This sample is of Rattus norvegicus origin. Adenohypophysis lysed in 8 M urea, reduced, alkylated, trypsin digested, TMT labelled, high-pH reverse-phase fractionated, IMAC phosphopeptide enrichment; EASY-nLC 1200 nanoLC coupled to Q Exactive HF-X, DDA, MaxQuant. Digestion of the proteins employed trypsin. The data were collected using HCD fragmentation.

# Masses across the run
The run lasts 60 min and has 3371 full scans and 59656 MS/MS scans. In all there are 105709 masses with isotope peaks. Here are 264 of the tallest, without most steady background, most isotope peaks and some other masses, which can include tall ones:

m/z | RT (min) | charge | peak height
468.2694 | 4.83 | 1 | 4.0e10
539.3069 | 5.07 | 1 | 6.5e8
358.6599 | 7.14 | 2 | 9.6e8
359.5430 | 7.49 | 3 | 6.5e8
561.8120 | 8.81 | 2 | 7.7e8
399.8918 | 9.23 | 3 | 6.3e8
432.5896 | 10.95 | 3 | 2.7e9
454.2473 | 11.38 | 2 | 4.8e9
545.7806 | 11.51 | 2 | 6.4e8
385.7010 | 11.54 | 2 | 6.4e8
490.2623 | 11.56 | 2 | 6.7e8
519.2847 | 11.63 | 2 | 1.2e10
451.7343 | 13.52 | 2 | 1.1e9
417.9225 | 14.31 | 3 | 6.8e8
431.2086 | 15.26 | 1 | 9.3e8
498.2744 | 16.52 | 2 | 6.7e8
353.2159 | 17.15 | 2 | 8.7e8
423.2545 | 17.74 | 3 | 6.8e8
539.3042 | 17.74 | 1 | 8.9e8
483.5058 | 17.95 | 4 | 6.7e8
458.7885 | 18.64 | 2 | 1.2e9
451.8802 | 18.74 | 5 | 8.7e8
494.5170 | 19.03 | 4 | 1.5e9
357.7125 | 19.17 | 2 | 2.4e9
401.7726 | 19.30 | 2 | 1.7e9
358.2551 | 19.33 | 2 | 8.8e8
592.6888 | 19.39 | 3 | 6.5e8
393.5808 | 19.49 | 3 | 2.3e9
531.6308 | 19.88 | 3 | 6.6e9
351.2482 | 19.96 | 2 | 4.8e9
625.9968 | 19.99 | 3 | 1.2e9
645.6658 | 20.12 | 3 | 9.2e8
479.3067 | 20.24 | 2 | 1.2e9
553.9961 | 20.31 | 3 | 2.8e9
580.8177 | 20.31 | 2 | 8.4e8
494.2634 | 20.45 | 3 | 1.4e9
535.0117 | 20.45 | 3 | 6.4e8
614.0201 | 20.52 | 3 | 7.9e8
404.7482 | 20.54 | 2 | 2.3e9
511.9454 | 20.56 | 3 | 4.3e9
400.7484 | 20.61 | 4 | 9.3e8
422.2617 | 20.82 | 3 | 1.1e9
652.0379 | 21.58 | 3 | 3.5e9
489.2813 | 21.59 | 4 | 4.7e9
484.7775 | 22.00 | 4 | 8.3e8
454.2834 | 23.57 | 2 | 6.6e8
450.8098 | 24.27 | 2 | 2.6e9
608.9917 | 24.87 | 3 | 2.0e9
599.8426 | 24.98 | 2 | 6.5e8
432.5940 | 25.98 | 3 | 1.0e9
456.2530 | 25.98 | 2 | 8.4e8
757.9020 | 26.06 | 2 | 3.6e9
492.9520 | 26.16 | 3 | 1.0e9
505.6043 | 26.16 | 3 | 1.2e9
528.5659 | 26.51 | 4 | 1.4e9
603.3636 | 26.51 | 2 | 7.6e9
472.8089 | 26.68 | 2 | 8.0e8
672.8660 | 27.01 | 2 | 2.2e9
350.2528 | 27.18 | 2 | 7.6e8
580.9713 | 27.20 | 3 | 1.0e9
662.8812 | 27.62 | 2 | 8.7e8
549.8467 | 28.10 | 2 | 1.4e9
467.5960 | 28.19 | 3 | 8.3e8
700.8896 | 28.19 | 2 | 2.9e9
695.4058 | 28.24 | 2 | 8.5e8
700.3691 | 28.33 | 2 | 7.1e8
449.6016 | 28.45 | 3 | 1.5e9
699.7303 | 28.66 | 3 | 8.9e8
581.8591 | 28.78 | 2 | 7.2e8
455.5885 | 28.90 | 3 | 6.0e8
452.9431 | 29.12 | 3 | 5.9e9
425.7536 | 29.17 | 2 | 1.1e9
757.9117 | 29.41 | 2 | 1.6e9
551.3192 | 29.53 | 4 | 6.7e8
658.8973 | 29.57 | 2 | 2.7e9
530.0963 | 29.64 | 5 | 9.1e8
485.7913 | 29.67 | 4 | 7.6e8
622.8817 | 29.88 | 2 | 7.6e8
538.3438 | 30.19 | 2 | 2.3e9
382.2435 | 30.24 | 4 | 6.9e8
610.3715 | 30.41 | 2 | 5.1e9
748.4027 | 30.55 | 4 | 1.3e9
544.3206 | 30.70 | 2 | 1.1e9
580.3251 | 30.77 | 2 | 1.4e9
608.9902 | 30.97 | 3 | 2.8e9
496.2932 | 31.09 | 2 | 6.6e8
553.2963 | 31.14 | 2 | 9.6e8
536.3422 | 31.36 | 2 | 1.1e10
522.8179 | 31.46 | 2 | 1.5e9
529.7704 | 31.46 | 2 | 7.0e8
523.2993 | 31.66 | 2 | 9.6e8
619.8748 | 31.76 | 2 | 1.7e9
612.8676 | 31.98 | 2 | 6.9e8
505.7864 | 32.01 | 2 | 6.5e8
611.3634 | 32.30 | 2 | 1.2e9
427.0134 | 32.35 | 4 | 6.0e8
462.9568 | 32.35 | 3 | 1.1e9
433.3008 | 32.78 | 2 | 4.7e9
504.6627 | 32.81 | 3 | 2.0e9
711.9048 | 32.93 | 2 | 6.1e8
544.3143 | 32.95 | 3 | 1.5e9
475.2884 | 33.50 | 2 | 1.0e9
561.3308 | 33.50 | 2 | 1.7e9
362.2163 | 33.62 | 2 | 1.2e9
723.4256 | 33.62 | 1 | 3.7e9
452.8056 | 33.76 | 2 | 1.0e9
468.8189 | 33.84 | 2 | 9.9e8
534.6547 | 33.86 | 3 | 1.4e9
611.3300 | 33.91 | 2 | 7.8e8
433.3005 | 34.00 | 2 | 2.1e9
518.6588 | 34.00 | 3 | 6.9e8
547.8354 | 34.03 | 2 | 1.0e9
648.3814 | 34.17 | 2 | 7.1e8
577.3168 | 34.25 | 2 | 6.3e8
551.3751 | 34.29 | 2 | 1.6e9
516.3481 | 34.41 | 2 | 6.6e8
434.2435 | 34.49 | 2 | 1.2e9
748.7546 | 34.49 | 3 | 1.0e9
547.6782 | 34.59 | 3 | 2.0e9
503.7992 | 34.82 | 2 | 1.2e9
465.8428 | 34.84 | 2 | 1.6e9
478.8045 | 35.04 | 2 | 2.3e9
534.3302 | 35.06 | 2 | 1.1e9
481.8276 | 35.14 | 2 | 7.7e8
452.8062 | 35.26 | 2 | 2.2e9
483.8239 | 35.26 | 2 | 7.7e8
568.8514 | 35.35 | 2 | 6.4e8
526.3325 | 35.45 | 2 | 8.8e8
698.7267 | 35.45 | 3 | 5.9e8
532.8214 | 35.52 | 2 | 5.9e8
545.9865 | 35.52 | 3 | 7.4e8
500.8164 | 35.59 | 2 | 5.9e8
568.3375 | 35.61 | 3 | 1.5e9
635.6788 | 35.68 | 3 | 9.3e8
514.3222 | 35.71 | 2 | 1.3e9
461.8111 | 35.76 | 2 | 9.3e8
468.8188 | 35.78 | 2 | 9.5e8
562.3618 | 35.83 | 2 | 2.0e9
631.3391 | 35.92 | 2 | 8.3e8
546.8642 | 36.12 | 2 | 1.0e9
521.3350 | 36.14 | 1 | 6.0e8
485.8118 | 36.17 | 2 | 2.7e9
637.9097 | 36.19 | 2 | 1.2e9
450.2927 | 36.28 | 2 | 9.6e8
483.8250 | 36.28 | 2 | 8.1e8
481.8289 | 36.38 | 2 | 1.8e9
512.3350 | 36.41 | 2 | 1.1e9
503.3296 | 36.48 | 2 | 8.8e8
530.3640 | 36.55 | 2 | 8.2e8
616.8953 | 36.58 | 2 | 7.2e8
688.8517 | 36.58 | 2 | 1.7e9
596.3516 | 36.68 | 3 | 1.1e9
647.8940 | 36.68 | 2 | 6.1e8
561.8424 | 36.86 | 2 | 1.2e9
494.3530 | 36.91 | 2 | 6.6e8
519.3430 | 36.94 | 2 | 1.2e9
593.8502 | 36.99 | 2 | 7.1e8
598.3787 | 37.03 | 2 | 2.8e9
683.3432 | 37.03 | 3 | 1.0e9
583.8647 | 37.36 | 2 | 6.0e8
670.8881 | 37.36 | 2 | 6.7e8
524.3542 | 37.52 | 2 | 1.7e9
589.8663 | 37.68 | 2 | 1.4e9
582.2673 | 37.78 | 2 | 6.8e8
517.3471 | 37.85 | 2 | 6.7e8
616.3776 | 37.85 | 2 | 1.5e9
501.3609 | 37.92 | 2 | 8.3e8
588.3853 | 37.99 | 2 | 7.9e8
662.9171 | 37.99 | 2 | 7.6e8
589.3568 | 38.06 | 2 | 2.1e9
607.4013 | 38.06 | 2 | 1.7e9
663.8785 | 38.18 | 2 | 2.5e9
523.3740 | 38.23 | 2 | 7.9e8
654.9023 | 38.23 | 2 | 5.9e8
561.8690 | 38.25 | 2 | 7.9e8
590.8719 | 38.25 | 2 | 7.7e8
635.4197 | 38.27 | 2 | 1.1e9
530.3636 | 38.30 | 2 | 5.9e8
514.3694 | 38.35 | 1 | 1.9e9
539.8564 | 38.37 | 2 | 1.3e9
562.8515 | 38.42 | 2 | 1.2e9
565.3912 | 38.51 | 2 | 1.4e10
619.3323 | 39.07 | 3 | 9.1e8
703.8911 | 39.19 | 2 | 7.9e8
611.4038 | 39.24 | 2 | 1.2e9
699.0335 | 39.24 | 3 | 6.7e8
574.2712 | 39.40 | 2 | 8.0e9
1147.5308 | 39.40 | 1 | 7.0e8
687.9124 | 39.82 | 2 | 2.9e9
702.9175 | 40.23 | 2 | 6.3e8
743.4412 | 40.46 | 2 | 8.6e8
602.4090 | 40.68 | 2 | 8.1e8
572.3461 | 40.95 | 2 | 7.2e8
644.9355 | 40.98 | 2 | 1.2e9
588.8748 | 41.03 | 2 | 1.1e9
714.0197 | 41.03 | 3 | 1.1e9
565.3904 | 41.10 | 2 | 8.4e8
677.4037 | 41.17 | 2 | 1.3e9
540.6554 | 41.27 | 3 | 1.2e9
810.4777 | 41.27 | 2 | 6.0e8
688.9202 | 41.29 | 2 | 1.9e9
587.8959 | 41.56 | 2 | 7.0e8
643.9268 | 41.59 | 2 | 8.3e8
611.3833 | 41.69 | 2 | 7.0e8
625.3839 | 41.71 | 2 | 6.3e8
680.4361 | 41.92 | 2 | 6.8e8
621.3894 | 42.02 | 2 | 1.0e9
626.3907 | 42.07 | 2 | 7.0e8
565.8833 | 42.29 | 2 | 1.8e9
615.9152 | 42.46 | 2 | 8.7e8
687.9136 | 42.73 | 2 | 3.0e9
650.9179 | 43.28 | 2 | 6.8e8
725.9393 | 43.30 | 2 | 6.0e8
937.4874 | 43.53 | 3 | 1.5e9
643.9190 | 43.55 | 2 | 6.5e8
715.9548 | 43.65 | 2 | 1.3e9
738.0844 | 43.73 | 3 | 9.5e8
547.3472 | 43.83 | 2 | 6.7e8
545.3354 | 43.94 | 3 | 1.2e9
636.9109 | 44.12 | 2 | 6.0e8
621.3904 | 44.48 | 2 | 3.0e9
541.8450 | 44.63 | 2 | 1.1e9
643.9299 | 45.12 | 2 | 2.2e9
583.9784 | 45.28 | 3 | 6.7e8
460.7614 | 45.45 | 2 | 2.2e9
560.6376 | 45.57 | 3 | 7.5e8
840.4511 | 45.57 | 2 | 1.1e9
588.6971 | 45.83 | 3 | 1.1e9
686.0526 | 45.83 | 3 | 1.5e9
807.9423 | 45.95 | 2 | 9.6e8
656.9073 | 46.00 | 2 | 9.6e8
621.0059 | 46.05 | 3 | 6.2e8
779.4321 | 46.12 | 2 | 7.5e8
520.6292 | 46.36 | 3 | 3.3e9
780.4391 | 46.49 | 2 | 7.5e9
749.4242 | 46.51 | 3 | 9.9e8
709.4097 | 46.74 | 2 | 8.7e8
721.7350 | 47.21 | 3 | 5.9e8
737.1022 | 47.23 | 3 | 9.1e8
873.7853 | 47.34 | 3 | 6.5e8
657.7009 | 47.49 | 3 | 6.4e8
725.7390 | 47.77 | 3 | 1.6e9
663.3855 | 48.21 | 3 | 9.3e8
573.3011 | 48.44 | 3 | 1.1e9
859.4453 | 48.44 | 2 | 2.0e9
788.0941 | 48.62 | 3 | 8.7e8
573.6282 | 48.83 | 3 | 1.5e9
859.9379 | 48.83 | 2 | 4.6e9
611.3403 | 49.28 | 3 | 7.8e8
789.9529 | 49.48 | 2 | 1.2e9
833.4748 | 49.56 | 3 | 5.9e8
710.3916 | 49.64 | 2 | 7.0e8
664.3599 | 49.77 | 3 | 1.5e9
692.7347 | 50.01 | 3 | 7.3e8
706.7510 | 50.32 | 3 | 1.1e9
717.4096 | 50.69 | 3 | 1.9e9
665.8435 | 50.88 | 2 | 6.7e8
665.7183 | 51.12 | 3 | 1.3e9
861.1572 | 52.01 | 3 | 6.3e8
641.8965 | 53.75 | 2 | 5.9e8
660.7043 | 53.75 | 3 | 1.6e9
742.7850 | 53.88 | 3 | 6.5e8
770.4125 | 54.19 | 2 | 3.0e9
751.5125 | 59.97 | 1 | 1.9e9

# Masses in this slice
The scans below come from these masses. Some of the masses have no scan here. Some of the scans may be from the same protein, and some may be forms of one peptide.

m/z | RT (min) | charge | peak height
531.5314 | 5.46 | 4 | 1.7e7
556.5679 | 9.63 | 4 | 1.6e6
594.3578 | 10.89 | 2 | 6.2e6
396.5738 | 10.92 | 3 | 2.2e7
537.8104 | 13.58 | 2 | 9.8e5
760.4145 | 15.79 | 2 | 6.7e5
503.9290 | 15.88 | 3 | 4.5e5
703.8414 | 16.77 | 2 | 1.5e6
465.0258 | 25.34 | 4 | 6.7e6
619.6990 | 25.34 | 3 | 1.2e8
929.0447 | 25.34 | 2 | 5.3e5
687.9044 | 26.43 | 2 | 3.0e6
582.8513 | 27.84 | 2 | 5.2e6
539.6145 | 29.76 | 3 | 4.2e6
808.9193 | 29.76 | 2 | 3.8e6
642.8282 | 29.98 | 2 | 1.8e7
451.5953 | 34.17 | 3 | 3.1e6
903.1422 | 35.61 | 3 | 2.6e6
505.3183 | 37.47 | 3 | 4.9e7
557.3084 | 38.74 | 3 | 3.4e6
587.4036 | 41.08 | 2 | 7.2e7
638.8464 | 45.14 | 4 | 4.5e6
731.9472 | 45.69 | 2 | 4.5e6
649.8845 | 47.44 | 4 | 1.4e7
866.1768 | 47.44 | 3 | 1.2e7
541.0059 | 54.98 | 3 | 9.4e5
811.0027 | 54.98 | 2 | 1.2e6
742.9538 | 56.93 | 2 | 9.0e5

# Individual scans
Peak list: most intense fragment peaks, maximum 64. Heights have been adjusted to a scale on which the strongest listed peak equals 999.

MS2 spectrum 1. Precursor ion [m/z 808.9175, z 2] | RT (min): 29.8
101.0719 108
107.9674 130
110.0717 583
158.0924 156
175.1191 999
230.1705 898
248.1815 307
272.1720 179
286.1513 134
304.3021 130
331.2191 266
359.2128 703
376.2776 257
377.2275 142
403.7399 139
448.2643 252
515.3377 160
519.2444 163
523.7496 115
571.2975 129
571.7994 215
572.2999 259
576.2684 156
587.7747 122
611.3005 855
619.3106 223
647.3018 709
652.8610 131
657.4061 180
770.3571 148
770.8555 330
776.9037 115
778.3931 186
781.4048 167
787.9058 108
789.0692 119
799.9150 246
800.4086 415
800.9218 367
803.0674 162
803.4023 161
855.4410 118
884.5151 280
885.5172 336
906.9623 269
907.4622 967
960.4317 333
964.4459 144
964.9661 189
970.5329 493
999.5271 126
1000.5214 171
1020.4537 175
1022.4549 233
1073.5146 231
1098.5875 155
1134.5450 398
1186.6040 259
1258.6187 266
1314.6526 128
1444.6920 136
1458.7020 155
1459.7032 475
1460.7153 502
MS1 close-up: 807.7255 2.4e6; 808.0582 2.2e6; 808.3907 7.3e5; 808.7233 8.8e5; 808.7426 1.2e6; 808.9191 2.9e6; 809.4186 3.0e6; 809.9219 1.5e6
Fragment ions:
mz,ion
175.1191,y1
230.1705,intact tag
647.3018,b4
359.2128,b1
970.5329,y8
800.4086,p-NH3++
960.4317,b7
331.2191,a1
1258.6187,y11
1186.6040,b9
799.9150,p-H2O++
1073.5146,b8
619.3106,a4
657.4061,y5
519.2444,b2
576.2684,b3
158.0924,y1-NH3
1098.5875,y10
286.1513,y2-NH3
1314.6526,b10
101.0719,Q immonium
Possible sequences:
1. (tmt)-EC(cam)GAPSELLQQR: 0.99

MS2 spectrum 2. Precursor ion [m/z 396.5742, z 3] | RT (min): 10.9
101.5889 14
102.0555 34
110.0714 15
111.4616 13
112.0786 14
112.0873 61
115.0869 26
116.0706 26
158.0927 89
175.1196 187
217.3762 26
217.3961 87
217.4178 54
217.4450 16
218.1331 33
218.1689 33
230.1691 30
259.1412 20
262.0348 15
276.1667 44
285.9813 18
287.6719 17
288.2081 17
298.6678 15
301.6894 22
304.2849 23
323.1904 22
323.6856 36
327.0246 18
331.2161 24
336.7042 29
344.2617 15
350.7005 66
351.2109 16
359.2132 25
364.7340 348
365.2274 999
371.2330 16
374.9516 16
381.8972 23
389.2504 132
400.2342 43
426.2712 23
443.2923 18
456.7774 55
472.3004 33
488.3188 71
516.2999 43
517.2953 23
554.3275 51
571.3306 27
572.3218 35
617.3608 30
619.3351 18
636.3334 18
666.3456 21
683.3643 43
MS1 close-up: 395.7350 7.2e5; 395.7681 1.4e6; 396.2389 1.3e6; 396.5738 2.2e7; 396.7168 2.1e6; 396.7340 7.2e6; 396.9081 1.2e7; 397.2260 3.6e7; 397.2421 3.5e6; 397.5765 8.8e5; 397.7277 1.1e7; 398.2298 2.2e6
Fragment ions:
mz,ion
175.1196,y1
389.2504,y3
158.0927,y1-NH3
488.3188,y4
350.7005,b4++
112.0873,R-NH3 immonium
456.7774,b6++
554.3275,b3-NH3
276.1667,y2
683.3643,b4-NH3
400.2342,b5++
102.0555,E immonium
617.3608,y5
230.1691,intact tag
259.1412,y2-NH3
443.2923,b2
Possible sequences:
1. (tmt)-RGQEVLTR: 0.99

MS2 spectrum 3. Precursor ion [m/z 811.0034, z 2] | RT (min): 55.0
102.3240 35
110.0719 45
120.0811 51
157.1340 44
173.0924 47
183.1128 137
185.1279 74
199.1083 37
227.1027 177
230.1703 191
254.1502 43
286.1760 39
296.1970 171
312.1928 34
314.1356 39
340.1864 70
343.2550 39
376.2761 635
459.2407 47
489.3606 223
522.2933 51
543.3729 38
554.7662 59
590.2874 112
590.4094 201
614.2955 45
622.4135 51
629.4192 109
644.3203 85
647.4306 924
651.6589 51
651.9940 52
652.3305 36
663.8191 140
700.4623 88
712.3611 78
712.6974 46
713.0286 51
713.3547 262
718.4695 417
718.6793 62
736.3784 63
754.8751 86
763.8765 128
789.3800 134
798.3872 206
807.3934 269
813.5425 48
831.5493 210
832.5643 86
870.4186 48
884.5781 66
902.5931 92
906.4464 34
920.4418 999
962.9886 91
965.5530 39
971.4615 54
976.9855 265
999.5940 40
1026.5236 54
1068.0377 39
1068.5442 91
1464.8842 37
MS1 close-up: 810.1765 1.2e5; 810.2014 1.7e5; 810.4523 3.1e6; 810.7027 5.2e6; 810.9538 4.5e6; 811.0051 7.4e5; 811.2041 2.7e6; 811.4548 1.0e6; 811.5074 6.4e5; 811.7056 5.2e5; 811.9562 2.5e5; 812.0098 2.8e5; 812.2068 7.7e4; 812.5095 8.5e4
Fragment ions:
mz,ion
376.2761,y1
230.1703,intact tag
622.4135,y3
120.0811,F immonium
999.5940,b7
965.5530,y6
343.2550,b1
543.3729,b3
Possible sequences:
1. (tmt)-LSLIVEDFVK(tmt): 0.90

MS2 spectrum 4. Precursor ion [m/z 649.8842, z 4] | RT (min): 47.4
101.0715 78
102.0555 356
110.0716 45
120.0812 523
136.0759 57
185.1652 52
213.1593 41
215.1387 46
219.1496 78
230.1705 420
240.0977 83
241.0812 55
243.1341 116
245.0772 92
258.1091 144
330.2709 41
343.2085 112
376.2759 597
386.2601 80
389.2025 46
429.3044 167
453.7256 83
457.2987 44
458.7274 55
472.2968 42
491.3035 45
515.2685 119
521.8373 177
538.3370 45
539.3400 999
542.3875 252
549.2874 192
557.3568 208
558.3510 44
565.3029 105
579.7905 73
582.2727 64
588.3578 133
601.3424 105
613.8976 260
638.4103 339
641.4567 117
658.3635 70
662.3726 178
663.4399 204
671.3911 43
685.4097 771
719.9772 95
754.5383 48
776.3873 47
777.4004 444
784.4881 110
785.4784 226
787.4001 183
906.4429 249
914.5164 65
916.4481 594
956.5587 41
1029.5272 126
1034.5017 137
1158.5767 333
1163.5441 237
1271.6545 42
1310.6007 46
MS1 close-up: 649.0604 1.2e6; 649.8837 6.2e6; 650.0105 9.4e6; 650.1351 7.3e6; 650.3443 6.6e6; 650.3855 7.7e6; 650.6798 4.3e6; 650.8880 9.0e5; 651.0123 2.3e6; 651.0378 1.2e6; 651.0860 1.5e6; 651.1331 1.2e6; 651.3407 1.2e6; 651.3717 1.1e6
Fragment ions:
mz,ion
685.4097,y4
376.2759,y1
916.4481,b6
230.1705,intact tag
102.0555,E immonium
1158.5767,b8
613.8976,y7++
542.3875,int(LAK(tmt))
557.3568,y6++
663.4399,y8++
787.4001,b5
521.8373,y5++
588.3578,y3
1029.5272,b7
641.4567,int(VLAK(tmt))
343.2085,y4++
784.4881,y10++
601.3424,b3
719.9772,y9++
658.3635,b4
491.3035,y2
1271.6545,b9
472.2968,b2
956.5587,b13++
Possible sequences:
1. (tmt)-EIEGEEIEIVLAK(tmt)PPDK(tmt): 0.99
Probably mixed in: (tmt)-FGDLDEQEFVYK(tmt), 3+, precursor 650.01. Ions: y2 539.3400, b3 549.2874, y3 638.4103, b4 662.3726, b5 777.4004, y4 785.4784, b6 906.4429, y5 914.5164, b7 1034.5017, b8 1163.5441

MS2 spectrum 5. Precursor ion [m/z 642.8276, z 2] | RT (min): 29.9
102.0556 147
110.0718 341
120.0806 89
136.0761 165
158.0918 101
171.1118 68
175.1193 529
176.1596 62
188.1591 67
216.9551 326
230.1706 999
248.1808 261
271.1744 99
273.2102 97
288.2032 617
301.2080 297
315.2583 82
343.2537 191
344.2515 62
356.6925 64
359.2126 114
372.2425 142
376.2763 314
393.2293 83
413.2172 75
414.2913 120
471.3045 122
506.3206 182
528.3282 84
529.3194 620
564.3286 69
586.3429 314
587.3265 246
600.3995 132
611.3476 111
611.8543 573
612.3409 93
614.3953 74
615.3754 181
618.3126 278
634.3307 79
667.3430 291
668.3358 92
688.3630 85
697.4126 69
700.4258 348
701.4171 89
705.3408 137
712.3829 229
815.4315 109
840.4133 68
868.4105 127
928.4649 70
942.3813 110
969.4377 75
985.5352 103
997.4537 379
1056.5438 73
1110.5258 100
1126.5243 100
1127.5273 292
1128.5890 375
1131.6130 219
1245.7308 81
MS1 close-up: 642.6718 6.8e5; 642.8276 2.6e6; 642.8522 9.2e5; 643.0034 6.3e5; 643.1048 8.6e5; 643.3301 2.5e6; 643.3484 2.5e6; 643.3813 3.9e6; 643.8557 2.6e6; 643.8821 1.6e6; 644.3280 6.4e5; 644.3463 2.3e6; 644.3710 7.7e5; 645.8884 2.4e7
Fragment ions:
mz,ion
230.1706,intact tag
288.2032,y2
175.1193,y1
997.4537,b6
667.3430,y5
618.3126,b3
343.2537,b1
136.0761,Y immonium
102.0556,E immonium
705.3408,b4
868.4105,b5
158.0918,y1-NH3
1110.5258,b7
271.1744,y2-NH3
315.2583,a1
840.4133,a5
Possible sequences:
1. (tmt)-LC(cam)DSYEIR: 0.99

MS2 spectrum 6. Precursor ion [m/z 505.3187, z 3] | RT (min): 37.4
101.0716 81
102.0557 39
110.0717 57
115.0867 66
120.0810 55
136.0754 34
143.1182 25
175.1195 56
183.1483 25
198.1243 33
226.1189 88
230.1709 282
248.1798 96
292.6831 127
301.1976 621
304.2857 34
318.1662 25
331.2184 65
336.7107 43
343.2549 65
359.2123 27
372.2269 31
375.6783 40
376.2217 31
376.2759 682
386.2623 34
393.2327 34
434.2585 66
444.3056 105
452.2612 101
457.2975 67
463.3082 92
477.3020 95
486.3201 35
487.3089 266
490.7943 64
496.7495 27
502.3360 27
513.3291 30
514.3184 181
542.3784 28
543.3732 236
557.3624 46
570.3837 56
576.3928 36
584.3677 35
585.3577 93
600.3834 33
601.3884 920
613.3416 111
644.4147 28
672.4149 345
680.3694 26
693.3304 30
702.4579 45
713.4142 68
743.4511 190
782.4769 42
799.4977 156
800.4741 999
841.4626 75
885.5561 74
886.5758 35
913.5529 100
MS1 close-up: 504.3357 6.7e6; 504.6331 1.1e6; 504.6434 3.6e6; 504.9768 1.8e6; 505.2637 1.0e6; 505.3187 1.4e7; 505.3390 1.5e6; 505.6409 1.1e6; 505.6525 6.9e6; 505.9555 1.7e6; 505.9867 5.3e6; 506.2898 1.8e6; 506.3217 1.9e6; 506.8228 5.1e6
Fragment ions:
mz,ion
800.4741,b6
601.3884,y3
376.2759,y1
301.1976,y3++
672.4149,b4
230.1709,intact tag
487.3089,y2-NH3
543.3732,b3
743.4511,b5
292.6831,y3-NH3++
444.3056,b2
913.5529,b7
226.1189,int(PQ)
101.0716,Q immonium
331.2184,b1
102.0557,E immonium
584.3677,y3-NH3
198.1243,int(PQ-CO)
644.4147,a4
Possible sequences:
1. (tmt)-TLVEAGLPQK(tmt): 0.99
Probably mixed in: (tmt)-GVAGAQPTVTLLR, 3+, precursor 504.64. Ions: y1 175.1195, b2 386.2623, b3 457.2975, y4 502.3360, b4 514.3184, b5 585.3577, b6 713.4142

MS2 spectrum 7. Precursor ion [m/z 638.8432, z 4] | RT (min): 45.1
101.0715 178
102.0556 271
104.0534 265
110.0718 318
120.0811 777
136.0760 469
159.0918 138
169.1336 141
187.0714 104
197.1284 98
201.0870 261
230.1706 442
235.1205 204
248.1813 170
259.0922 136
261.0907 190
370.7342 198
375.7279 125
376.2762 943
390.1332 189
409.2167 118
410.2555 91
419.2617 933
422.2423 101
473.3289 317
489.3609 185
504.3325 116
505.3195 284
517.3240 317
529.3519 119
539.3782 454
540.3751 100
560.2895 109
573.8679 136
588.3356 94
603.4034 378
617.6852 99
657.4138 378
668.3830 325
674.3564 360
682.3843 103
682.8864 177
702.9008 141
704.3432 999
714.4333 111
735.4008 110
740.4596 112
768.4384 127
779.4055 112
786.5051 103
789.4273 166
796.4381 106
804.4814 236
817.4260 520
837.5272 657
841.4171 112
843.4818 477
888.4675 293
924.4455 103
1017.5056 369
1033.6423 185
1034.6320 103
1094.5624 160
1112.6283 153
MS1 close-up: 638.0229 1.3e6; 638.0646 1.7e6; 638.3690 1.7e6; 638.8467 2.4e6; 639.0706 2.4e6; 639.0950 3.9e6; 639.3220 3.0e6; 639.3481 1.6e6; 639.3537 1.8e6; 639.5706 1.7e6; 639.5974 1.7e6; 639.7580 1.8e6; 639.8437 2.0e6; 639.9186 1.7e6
Fragment ions:
mz,ion
704.3432,b5
376.2762,y1
419.2617,y5++
837.5272,y5
817.4260,b6
230.1706,intact tag
603.4034,y3
1017.5056,b8
110.0718,H immonium
517.3240,y7++
888.4675,b7
102.0556,E immonium
104.0534,M immonium
201.0870,int(AE)
235.1205,int(PH)
370.7342,y4++
261.0907,int(EM)
390.1332,int(EME)
1033.6423,y7
489.3609,y2
101.0715,Q immonium
789.4273,a6
169.1336,int(PV-CO)
702.9008,y10++
573.8679,y8++
259.0922,int(EE)
768.4384,y11++
740.4596,y4
560.2895,b3
197.1284,int(PV)
Possible sequences:
1. (tmt)-SQDSGIAEMEELPVPHNIK(tmt): 0.99

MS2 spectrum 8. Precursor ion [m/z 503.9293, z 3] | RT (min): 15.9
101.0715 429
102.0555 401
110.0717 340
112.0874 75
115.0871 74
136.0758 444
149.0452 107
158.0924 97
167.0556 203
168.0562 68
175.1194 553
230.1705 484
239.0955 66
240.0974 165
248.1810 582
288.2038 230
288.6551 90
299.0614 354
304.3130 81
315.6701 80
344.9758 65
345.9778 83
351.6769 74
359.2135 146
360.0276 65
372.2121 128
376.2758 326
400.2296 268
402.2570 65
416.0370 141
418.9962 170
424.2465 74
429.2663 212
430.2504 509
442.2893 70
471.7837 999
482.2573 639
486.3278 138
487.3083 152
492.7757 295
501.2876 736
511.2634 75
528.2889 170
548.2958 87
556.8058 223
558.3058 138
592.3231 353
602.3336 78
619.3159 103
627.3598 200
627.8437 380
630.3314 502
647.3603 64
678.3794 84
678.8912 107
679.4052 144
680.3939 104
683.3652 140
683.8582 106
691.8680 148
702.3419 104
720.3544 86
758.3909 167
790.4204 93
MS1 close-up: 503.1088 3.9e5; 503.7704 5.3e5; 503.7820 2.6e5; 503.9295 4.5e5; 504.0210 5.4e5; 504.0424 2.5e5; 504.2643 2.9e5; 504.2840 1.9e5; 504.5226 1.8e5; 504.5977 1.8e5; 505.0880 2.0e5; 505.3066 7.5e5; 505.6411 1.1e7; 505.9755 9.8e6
Fragment ions:
mz,ion
175.1194,y1
230.1705,intact tag
136.0758,Y immonium
101.0715,Q immonium
400.2296,y3
429.2663,b3
627.3598,y5
528.2889,y4
702.3419,b6-H2O
158.0924,y1-NH3
790.4204,y6
720.3544,b6
511.2634,y4-NH3
112.0874,R-NH3 immonium
Possible sequences:
1. (tmt)-AAGM(ox)GSYVQPQR: 0.99

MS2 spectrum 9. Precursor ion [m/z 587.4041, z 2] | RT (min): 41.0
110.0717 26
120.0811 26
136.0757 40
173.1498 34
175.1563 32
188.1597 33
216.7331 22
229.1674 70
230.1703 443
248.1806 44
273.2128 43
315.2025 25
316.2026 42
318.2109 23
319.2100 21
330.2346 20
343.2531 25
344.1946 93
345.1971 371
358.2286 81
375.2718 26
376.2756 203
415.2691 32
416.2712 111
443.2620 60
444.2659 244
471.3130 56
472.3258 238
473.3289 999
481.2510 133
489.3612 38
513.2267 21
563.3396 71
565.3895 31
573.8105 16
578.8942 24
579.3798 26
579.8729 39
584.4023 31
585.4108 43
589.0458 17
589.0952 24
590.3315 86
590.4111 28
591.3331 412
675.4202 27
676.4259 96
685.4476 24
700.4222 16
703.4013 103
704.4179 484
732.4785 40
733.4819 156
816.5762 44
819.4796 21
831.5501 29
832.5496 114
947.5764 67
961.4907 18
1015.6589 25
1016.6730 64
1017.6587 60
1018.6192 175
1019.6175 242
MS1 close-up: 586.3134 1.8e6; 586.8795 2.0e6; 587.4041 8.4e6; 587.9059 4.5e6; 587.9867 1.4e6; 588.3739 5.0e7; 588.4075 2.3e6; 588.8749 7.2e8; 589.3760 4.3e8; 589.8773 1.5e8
Fragment ions: no ion series assigned
Possible sequences: unidentified

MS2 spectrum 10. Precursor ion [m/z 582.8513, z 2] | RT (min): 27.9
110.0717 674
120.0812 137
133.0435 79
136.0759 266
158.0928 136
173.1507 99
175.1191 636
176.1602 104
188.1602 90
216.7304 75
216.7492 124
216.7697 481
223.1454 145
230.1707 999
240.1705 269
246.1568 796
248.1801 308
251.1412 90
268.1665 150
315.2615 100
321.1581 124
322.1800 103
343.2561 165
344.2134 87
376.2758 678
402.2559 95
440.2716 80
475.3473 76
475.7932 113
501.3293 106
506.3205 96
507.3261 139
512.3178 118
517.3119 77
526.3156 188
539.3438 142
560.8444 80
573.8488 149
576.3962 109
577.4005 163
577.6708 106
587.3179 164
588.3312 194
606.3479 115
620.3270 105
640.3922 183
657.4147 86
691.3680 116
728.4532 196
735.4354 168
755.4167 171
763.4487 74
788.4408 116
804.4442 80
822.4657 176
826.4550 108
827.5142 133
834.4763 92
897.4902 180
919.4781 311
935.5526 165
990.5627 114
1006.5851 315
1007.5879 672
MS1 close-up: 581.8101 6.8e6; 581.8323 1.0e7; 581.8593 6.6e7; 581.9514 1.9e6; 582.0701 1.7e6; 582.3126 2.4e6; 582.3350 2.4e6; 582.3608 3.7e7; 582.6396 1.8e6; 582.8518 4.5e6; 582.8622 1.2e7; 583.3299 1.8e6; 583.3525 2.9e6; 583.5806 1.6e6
Fragment ions:
mz,ion
230.1707,intact tag
175.1191,y1
136.0759,Y immonium
728.4532,b6
573.8488,p-H2O++
158.0928,y1-NH3
827.5142,b7
321.1581,y2-NH3
501.3293,b3
402.2559,b2
834.4763,y8
657.4147,b5
763.4487,y7
Possible sequences:
1. (tmt)-TAVVGAVYR: 0.99

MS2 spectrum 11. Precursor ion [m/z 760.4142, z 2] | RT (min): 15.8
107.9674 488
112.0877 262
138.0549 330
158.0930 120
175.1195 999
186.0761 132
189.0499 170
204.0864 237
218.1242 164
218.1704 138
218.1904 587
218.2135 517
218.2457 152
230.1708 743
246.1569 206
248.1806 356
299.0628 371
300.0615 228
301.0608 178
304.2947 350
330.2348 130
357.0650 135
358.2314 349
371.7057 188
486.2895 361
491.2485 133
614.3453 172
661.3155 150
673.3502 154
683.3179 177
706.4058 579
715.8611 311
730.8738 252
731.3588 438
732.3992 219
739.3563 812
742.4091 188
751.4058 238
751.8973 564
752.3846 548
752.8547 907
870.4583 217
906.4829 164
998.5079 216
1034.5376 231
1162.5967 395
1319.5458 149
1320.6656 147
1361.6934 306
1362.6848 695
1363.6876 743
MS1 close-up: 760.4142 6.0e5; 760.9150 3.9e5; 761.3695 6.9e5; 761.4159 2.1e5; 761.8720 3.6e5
Fragment ions:
mz,ion
175.1195,y1
230.1708,intact tag
751.8973,p-NH3++
1162.5967,y9
486.2895,b2
358.2314,b1
112.0877,R-NH3 immonium
751.4058,p-H2O++
1034.5376,y8
870.4583,b5
998.5079,b6
246.1569,y2
742.4091,b4
614.3453,b3
906.4829,y7
330.2348,a1
158.0930,y1-NH3
Possible sequences:
1. (tmt)-QQQQQQYLAR: 0.99

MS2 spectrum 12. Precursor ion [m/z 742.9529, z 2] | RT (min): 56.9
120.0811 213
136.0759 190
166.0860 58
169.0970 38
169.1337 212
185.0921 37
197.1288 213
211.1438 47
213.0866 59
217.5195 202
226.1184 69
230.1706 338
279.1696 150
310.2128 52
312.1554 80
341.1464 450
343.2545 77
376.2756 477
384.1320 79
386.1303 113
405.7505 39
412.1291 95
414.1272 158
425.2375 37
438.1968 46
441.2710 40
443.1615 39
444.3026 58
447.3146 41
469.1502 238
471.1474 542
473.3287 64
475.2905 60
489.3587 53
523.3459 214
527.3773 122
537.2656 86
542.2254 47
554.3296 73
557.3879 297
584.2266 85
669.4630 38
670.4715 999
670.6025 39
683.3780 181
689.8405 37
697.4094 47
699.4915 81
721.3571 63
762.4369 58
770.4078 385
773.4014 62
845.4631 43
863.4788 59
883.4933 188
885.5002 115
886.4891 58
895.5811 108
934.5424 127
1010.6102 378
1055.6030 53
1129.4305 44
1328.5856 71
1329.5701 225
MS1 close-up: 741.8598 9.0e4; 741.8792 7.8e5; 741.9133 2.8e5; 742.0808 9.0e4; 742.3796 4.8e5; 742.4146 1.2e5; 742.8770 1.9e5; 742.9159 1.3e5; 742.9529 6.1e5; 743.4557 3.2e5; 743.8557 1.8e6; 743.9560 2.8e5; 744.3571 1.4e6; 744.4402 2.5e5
Fragment ions:
mz,ion
670.4715,b4
341.1464,int(PQD)
1010.6102,b7
230.1706,intact tag
557.3879,b3
120.0811,F immonium
279.1696,y2
895.5811,b6
537.2656,int(PQDPV)
312.1554,int(DPV)
343.2545,b1
475.2905,y4
444.3026,b2
166.0860,y1
310.2128,int(PVL)
438.1968,int(PQDP)
425.2375,int(DPVL)
Possible sequences:
1. (tmt)-ITIIPQDPVLF: 0.99

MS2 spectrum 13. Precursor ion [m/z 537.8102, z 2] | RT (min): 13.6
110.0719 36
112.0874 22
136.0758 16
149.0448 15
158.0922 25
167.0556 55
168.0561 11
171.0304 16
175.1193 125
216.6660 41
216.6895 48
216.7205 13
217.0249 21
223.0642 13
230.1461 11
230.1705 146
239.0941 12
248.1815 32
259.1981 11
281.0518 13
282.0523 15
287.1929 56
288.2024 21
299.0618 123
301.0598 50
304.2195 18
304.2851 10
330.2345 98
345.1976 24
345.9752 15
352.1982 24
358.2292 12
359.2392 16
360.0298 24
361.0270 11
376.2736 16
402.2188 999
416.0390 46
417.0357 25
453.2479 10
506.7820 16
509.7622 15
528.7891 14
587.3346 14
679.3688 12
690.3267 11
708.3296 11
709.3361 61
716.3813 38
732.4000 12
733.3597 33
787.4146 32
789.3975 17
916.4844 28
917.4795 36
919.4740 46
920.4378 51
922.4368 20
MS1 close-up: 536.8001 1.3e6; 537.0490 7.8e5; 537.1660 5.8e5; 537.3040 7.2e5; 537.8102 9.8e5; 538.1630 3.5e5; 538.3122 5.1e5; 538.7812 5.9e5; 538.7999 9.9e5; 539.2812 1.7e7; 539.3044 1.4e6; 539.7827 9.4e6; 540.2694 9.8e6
Fragment ions:
mz,ion
230.1705,intact tag
175.1193,y1
330.2345,a1
716.3813,b5
787.4146,b6
158.0922,y1-NH3
112.0874,R-NH3 immonium
288.2024,y2
359.2392,y3
587.3346,b4
358.2292,b1
Possible sequences:
1. (tmt)-QASAEAIR: 0.90

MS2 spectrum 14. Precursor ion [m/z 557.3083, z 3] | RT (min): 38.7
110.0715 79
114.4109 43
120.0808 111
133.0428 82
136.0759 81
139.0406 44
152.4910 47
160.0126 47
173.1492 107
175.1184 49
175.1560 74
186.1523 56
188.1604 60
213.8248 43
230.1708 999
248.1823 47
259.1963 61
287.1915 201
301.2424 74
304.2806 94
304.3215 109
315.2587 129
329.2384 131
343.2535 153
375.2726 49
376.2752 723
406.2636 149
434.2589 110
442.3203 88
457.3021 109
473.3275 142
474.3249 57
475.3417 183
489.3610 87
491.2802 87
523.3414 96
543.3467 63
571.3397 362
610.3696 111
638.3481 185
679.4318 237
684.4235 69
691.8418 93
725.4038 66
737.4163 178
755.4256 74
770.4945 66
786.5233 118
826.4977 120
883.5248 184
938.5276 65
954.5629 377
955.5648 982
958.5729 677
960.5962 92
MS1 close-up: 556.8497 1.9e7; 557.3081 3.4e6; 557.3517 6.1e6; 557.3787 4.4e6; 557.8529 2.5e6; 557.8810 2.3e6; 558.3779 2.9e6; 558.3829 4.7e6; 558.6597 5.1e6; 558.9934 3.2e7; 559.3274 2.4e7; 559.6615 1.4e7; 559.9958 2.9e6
Fragment ions:
mz,ion
230.1708,intact tag
376.2752,y1
571.3397,b3
343.2535,b1
315.2587,a1
610.3696,y3
120.0808,F immonium
457.3021,b2
523.3414,y2
133.0428,C(cam) immonium
684.4235,b4
725.4038,y4
543.3467,a3
Possible sequences:
1. (tmt)-INNITC(cam)DSFK(tmt): 0.99

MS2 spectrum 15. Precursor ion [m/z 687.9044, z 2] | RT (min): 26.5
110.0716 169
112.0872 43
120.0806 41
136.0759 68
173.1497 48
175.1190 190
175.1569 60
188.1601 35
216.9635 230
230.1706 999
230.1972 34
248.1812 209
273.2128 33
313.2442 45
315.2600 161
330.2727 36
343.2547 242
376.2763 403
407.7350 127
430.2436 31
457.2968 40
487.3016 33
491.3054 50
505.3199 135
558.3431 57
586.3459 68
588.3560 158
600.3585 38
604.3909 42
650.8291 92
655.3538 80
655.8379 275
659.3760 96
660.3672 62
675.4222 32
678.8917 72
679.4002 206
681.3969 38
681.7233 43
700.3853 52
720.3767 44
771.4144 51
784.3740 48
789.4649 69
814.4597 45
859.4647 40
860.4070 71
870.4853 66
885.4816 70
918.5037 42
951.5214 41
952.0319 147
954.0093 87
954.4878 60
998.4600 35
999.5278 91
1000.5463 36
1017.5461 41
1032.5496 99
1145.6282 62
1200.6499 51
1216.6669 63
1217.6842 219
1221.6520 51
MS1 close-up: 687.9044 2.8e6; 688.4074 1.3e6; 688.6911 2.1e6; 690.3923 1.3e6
Fragment ions:
mz,ion
230.1706,intact tag
376.2763,y1
343.2547,b1
679.4002,p-NH3++
315.2600,a1
505.3199,y2
1032.5496,y7
999.5278,b7
678.8917,p-H2O++
789.4649,y5
586.3459,b3
870.4853,b6
558.3431,a3
700.3853,b4
771.4144,b5
918.5037,y6
604.3909,y3
457.2968,b2
487.3016,y2-H2O
675.4222,y4
Possible sequences:
1. (tmt)-LNENAVEK(tmt): 0.99

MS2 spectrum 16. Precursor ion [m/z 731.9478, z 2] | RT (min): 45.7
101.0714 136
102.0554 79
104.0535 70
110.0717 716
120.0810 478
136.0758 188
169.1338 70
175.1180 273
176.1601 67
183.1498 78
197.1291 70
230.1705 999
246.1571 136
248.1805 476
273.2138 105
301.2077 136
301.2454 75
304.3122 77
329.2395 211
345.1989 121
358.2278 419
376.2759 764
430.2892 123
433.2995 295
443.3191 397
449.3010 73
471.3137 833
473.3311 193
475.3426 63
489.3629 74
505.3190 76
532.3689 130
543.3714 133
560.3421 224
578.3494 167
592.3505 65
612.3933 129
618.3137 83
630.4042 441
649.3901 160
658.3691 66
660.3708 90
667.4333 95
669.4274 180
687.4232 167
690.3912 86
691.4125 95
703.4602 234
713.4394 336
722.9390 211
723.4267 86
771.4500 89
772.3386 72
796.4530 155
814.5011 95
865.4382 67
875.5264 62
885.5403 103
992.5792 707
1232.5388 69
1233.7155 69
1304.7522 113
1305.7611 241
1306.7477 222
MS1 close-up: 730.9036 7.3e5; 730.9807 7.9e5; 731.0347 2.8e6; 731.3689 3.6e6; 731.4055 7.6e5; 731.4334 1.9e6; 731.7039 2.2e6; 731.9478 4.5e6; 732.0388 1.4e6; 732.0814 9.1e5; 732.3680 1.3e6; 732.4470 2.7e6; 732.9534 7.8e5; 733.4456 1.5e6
Fragment ions:
mz,ion
230.1705,intact tag
471.3137,b3
376.2759,y1
992.5792,y6
120.0810,F immonium
358.2278,b2
443.3191,a3
560.3421,y2-H2O
722.9390,p-H2O++
578.3494,y2
649.3901,y3
796.4530,y4
301.2077,b1
273.2138,a1
885.5403,b7
667.4333,b5
814.5011,b6
723.4267,p-NH3++
Possible sequences:
1. (tmt)-AGIPVFAW(ox)K(tmt): 0.90

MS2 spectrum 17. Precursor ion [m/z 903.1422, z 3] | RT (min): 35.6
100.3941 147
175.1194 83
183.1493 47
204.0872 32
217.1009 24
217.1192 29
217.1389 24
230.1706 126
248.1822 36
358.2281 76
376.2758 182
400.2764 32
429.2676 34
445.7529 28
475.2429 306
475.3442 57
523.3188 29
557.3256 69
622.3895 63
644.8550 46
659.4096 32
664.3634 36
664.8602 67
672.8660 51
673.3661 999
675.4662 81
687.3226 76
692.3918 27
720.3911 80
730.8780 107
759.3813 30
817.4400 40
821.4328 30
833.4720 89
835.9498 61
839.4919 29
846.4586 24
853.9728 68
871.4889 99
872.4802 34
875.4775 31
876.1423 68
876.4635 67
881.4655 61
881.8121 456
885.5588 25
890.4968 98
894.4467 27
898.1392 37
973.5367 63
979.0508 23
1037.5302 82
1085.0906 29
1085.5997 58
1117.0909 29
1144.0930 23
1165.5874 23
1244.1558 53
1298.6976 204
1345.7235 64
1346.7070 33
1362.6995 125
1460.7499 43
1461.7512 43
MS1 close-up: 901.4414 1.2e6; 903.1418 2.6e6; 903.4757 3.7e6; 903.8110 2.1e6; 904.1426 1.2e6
Fragment ions:
mz,ion
673.3661,y9++
881.8121,p-CH4SO+++
475.2429,y3
1298.6976,b10-CH4SO
230.1706,intact tag
1362.6995,b10
730.8780,y10++
890.4968,b6
833.4720,b5
175.1194,y1
1037.5302,b7
720.3911,b4
358.2281,b1
687.3226,y5
557.3256,b3
1345.7235,y9
973.5367,b7-CH4SO
835.9498,y12++
644.8550,y8++
1461.7512,y10 M+1
1460.7499,y10
664.3634,y9-H2O++
429.2676,b2
872.4802,b6-H2O
659.4096,int(GPFK(tmt))
1117.0909,b16++
692.3918,a4
Possible sequences:
1. (tmt)-QAQYLGM(ox)PIN(deam)GPFK(tmt)PDHYR: 0.99

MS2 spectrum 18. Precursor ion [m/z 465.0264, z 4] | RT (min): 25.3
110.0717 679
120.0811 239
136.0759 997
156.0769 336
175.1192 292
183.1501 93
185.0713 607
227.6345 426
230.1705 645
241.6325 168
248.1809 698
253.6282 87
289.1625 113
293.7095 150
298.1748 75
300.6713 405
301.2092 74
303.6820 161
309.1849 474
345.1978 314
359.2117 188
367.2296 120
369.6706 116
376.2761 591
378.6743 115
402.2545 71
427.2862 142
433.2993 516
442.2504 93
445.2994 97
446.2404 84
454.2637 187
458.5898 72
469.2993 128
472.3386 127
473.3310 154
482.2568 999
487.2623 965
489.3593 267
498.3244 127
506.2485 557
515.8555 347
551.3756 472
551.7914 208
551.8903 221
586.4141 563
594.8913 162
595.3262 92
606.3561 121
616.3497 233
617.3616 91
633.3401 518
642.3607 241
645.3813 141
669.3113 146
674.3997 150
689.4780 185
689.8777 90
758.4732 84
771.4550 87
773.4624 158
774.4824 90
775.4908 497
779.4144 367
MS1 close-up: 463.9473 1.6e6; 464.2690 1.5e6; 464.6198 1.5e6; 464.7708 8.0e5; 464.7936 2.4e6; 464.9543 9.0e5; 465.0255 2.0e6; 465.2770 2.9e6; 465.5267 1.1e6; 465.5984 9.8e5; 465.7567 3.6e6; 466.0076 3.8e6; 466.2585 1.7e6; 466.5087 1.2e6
Fragment ions:
mz,ion
136.0759,Y immonium
230.1705,intact tag
376.2761,y1
586.4141,y3
506.2485,b2
551.3756,y6++
515.8555,y5++
489.3593,y2
359.2117,b1
594.8913,y7++
293.7095,y3++
669.3113,b3
472.3386,y4++
442.2504,b2-CH4SO
Possible sequences:
1. (tmt)-EM(ox)YSASK(tmt)PLK(tmt): 0.99

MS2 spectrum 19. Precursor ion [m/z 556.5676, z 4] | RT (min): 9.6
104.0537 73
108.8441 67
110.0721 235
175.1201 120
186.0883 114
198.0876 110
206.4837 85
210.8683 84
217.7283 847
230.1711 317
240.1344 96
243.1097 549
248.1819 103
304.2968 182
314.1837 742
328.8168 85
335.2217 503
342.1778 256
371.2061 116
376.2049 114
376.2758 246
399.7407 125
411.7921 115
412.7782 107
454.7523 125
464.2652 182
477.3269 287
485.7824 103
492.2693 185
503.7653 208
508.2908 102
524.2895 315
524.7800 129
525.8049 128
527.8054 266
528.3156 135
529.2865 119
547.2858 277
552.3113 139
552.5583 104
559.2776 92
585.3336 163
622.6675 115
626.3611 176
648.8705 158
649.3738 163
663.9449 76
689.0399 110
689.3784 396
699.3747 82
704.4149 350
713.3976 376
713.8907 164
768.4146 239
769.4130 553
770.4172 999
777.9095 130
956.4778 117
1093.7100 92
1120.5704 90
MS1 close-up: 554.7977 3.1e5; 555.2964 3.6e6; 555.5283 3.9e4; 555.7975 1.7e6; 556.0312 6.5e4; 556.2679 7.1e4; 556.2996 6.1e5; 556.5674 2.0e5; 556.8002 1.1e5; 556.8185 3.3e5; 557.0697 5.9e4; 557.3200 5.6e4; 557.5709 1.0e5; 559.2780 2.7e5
Fragment ions:
mz,ion
335.2217,y3++
713.3976,b8++
230.1711,intact tag
527.8054,b5++
376.2758,y1
110.0721,H immonium
464.2652,y5++
649.3738,b7++ M+1
585.3336,y7++
648.8705,b7++
552.3113,p-NH3++++
777.9095,b9++
399.7407,y4++
552.5583,p-NH3++++ M+1
Possible sequences:
1. (tmt)-K(tmt)QHSDLEEEHRK(tmt): 0.90

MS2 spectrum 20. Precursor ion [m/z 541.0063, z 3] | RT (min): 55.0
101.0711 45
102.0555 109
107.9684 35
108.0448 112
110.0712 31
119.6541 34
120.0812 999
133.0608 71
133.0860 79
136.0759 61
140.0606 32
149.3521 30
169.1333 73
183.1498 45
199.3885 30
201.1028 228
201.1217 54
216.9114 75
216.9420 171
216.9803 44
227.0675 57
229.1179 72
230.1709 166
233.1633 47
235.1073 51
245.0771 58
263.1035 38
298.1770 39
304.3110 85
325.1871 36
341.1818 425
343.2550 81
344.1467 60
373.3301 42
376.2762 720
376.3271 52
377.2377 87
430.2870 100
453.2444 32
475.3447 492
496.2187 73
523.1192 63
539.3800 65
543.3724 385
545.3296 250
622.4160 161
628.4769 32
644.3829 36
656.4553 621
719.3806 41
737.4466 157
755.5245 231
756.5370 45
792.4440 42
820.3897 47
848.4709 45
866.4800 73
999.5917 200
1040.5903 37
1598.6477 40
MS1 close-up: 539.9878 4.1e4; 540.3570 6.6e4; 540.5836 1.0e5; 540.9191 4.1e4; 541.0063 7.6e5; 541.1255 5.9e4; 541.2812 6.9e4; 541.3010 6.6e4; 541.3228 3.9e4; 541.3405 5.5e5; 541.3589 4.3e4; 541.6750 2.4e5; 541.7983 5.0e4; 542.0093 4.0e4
Same neutral mass as scan 3, in a different charge state and at about the same time. Recurring here: scan 3's b1, b3, b7, y1 and y3.
Fragment ions:
mz,ion
120.0812,F immonium
376.2762,y1
656.4553,b4
475.3447,y2
543.3724,b3
755.5245,b5
999.5917,b7
230.1709,intact tag
622.4160,y3
737.4466,y4
102.0555,E immonium
430.2870,b2
343.2550,b1
866.4800,y5
229.1179,int(VE)
344.1467,int(VED)
245.0771,int(ED)
227.0675,int(ED-H2O)
201.1217,int(SL)
235.1073,int(DF-CO)
848.4709,y5-H2O
263.1035,int(DF)
Possible sequences:
1. (tmt)-LSLIVEDFVK(tmt): 0.99

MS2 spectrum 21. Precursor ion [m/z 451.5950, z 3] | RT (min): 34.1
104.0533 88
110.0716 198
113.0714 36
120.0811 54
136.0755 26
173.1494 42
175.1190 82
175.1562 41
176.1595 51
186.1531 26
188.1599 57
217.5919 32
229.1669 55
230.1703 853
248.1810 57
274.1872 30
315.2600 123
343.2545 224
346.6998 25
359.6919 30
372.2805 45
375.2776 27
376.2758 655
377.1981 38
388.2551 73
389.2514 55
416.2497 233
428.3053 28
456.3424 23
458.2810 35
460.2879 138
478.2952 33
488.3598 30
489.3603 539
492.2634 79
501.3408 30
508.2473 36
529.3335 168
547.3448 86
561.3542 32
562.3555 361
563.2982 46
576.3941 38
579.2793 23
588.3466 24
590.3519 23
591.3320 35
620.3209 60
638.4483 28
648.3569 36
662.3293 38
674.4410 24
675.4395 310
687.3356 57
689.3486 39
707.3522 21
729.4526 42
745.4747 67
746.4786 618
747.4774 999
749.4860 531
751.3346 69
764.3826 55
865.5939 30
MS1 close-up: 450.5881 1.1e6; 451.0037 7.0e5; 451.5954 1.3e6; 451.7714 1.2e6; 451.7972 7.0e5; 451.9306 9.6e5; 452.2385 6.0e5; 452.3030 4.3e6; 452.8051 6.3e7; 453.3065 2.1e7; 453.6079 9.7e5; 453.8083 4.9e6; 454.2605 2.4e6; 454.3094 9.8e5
Fragment ions:
mz,ion
230.1703,intact tag
376.2758,y1
489.3603,y2
104.0533,M immonium
751.3346,b5
687.3356,b5-CH4SO
508.2473,b2
579.2793,b3
Possible sequences:
1. (tmt)-M(ox)MAN(deam)GILK(tmt): 0.75
2. (tmt)-MM(ox)AN(deam)GILK(tmt): 0.20
The doubt is over which residue is modified.

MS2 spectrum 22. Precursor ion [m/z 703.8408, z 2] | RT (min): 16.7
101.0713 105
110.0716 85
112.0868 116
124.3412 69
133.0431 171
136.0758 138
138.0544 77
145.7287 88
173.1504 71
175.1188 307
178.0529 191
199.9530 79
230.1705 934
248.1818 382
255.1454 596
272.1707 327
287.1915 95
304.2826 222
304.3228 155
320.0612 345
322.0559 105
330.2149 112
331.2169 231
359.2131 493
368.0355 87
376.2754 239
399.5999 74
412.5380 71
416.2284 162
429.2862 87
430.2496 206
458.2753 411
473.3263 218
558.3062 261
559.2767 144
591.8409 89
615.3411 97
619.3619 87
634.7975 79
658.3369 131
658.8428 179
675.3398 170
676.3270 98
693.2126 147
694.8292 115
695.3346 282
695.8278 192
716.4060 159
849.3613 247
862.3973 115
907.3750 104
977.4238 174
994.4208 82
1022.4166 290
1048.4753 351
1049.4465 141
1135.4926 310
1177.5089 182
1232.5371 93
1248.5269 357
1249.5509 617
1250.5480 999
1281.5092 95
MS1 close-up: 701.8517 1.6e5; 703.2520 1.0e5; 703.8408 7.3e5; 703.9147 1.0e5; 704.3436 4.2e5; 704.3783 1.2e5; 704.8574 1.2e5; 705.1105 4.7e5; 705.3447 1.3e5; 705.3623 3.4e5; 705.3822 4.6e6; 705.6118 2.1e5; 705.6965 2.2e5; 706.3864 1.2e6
Fragment ions:
mz,ion
230.1705,intact tag
255.1454,y2-NH3
359.2131,b1
1048.4753,y9
272.1707,y2
1135.4926,b8
175.1188,y1
1022.4166,b7
695.3346,p-NH3++
558.3062,b3
849.3613,y7
331.2169,a1
430.2496,b2
977.4238,y8
133.0431,C(cam) immonium
112.0868,R-NH3 immonium
862.3973,b6
694.8292,p-H2O++
101.0713,Q immonium
615.3411,b4
1232.5371,b9
994.4208,a7
Possible sequences:
1. (tmt)-EAQGSC(cam)C(cam)LPR: 0.99

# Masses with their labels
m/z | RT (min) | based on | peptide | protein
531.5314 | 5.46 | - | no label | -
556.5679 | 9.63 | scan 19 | (tmt)-K(tmt)QHSDLEEEHRK(tmt) | Golim4
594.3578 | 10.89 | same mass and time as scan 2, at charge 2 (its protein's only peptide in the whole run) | (tmt)-RGQEVLTR | Acad11 (rests on one peptide)
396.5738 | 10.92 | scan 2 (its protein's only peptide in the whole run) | (tmt)-RGQEVLTR | Acad11 (rests on one peptide)
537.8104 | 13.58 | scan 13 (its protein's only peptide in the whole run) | (tmt)-QASAEAIR | Dnajb3 (rests on one peptide)
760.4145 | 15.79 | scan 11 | (tmt)-QQQQQQYLAR | Golim4
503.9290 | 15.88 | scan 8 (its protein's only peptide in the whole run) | (tmt)-AAGM(ox)GSYVQPQR | Zfp593 (rests on one peptide)
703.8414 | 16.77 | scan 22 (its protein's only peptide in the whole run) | (tmt)-EAQGSC(cam)C(cam)LPR | Ghdc (rests on one peptide)
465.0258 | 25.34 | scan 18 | (tmt)-EM(ox)YSASK(tmt)PLK(tmt) | Ahcy
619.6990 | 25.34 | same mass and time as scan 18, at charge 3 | (tmt)-EM(ox)YSASK(tmt)PLK(tmt) | Ahcy
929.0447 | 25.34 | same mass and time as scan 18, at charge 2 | (tmt)-EM(ox)YSASK(tmt)PLK(tmt) | Ahcy
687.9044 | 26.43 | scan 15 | (tmt)-LNENAVEK(tmt) | Ahcy
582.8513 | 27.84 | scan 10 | (tmt)-TAVVGAVYR | Abcc1
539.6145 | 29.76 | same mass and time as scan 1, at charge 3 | (tmt)-EC(cam)GAPSELLQQR | Abcc1
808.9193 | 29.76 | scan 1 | (tmt)-EC(cam)GAPSELLQQR | Abcc1
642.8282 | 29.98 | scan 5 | (tmt)-LC(cam)DSYEIR | Hnrnpr
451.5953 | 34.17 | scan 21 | (tmt)-M(ox)MAN(deam)GILK(tmt) (site uncertain) | Ahcy
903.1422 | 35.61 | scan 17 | (tmt)-QAQYLGM(ox)PIN(deam)GPFK(tmt)PDHYR | Ahcy
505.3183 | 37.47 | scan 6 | (tmt)-TLVEAGLPQK(tmt) | Hnrnpr
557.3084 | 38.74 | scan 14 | (tmt)-INNITC(cam)DSFK(tmt) | Phyhipl
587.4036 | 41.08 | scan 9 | no label | -
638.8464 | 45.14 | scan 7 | (tmt)-SQDSGIAEMEELPVPHNIK(tmt) | Phyhipl
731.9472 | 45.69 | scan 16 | (tmt)-AGIPVFAW(ox)K(tmt) | Ahcy
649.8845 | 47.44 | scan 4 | (tmt)-EIEGEEIEIVLAK(tmt)PPDK(tmt) | Hnrnpr
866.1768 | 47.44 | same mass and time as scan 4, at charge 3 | (tmt)-EIEGEEIEIVLAK(tmt)PPDK(tmt) | Hnrnpr
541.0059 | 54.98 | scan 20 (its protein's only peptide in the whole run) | (tmt)-LSLIVEDFVK(tmt) | Gatd1 (rests on one peptide)
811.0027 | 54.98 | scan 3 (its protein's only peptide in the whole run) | (tmt)-LSLIVEDFVK(tmt) | Gatd1 (rests on one peptide)
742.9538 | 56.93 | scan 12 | (tmt)-ITIIPQDPVLF | Abcc1 (or a close relative)

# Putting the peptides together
- Scans 1, 10 and 12: 3 peptides of Multidrug resistance-associated protein 1 (Abcc1, Q8CG09). These scans cover residues 398-406, 1371-1381 and 1508-1519 of its 1532 residues. 1 of the peptides could also come from a close relative.
- Scans 4, 5 and 6: 3 peptides of Heterogeneous nuclear ribonucleoprotein Q (Hnrnpr, Q566E4). These scans cover residues 32-41, 225-232 and 398-414 of its 632 residues.
- Scans 7 and 14: 2 peptides of Phytanoyl-CoA hydroxylase-interacting protein-like (Phyhipl, Q6AYN4). These scans cover residues 38-66 of its 375 residues.
- Scans 11 and 19: 2 peptides of Golgi integral membrane protein 4 (Golim4, Q5BJK8). These scans cover residues 130-141 and 409-418 of its 653 residues.
- Scans 15, 16, 17, 18 and 21: 5 peptides of Adenosylhomocysteinase (Ahcy, P10760). These scans cover residues 37-46, 95-103, 167-174, 311-318 and 413-431 of its 432 residues.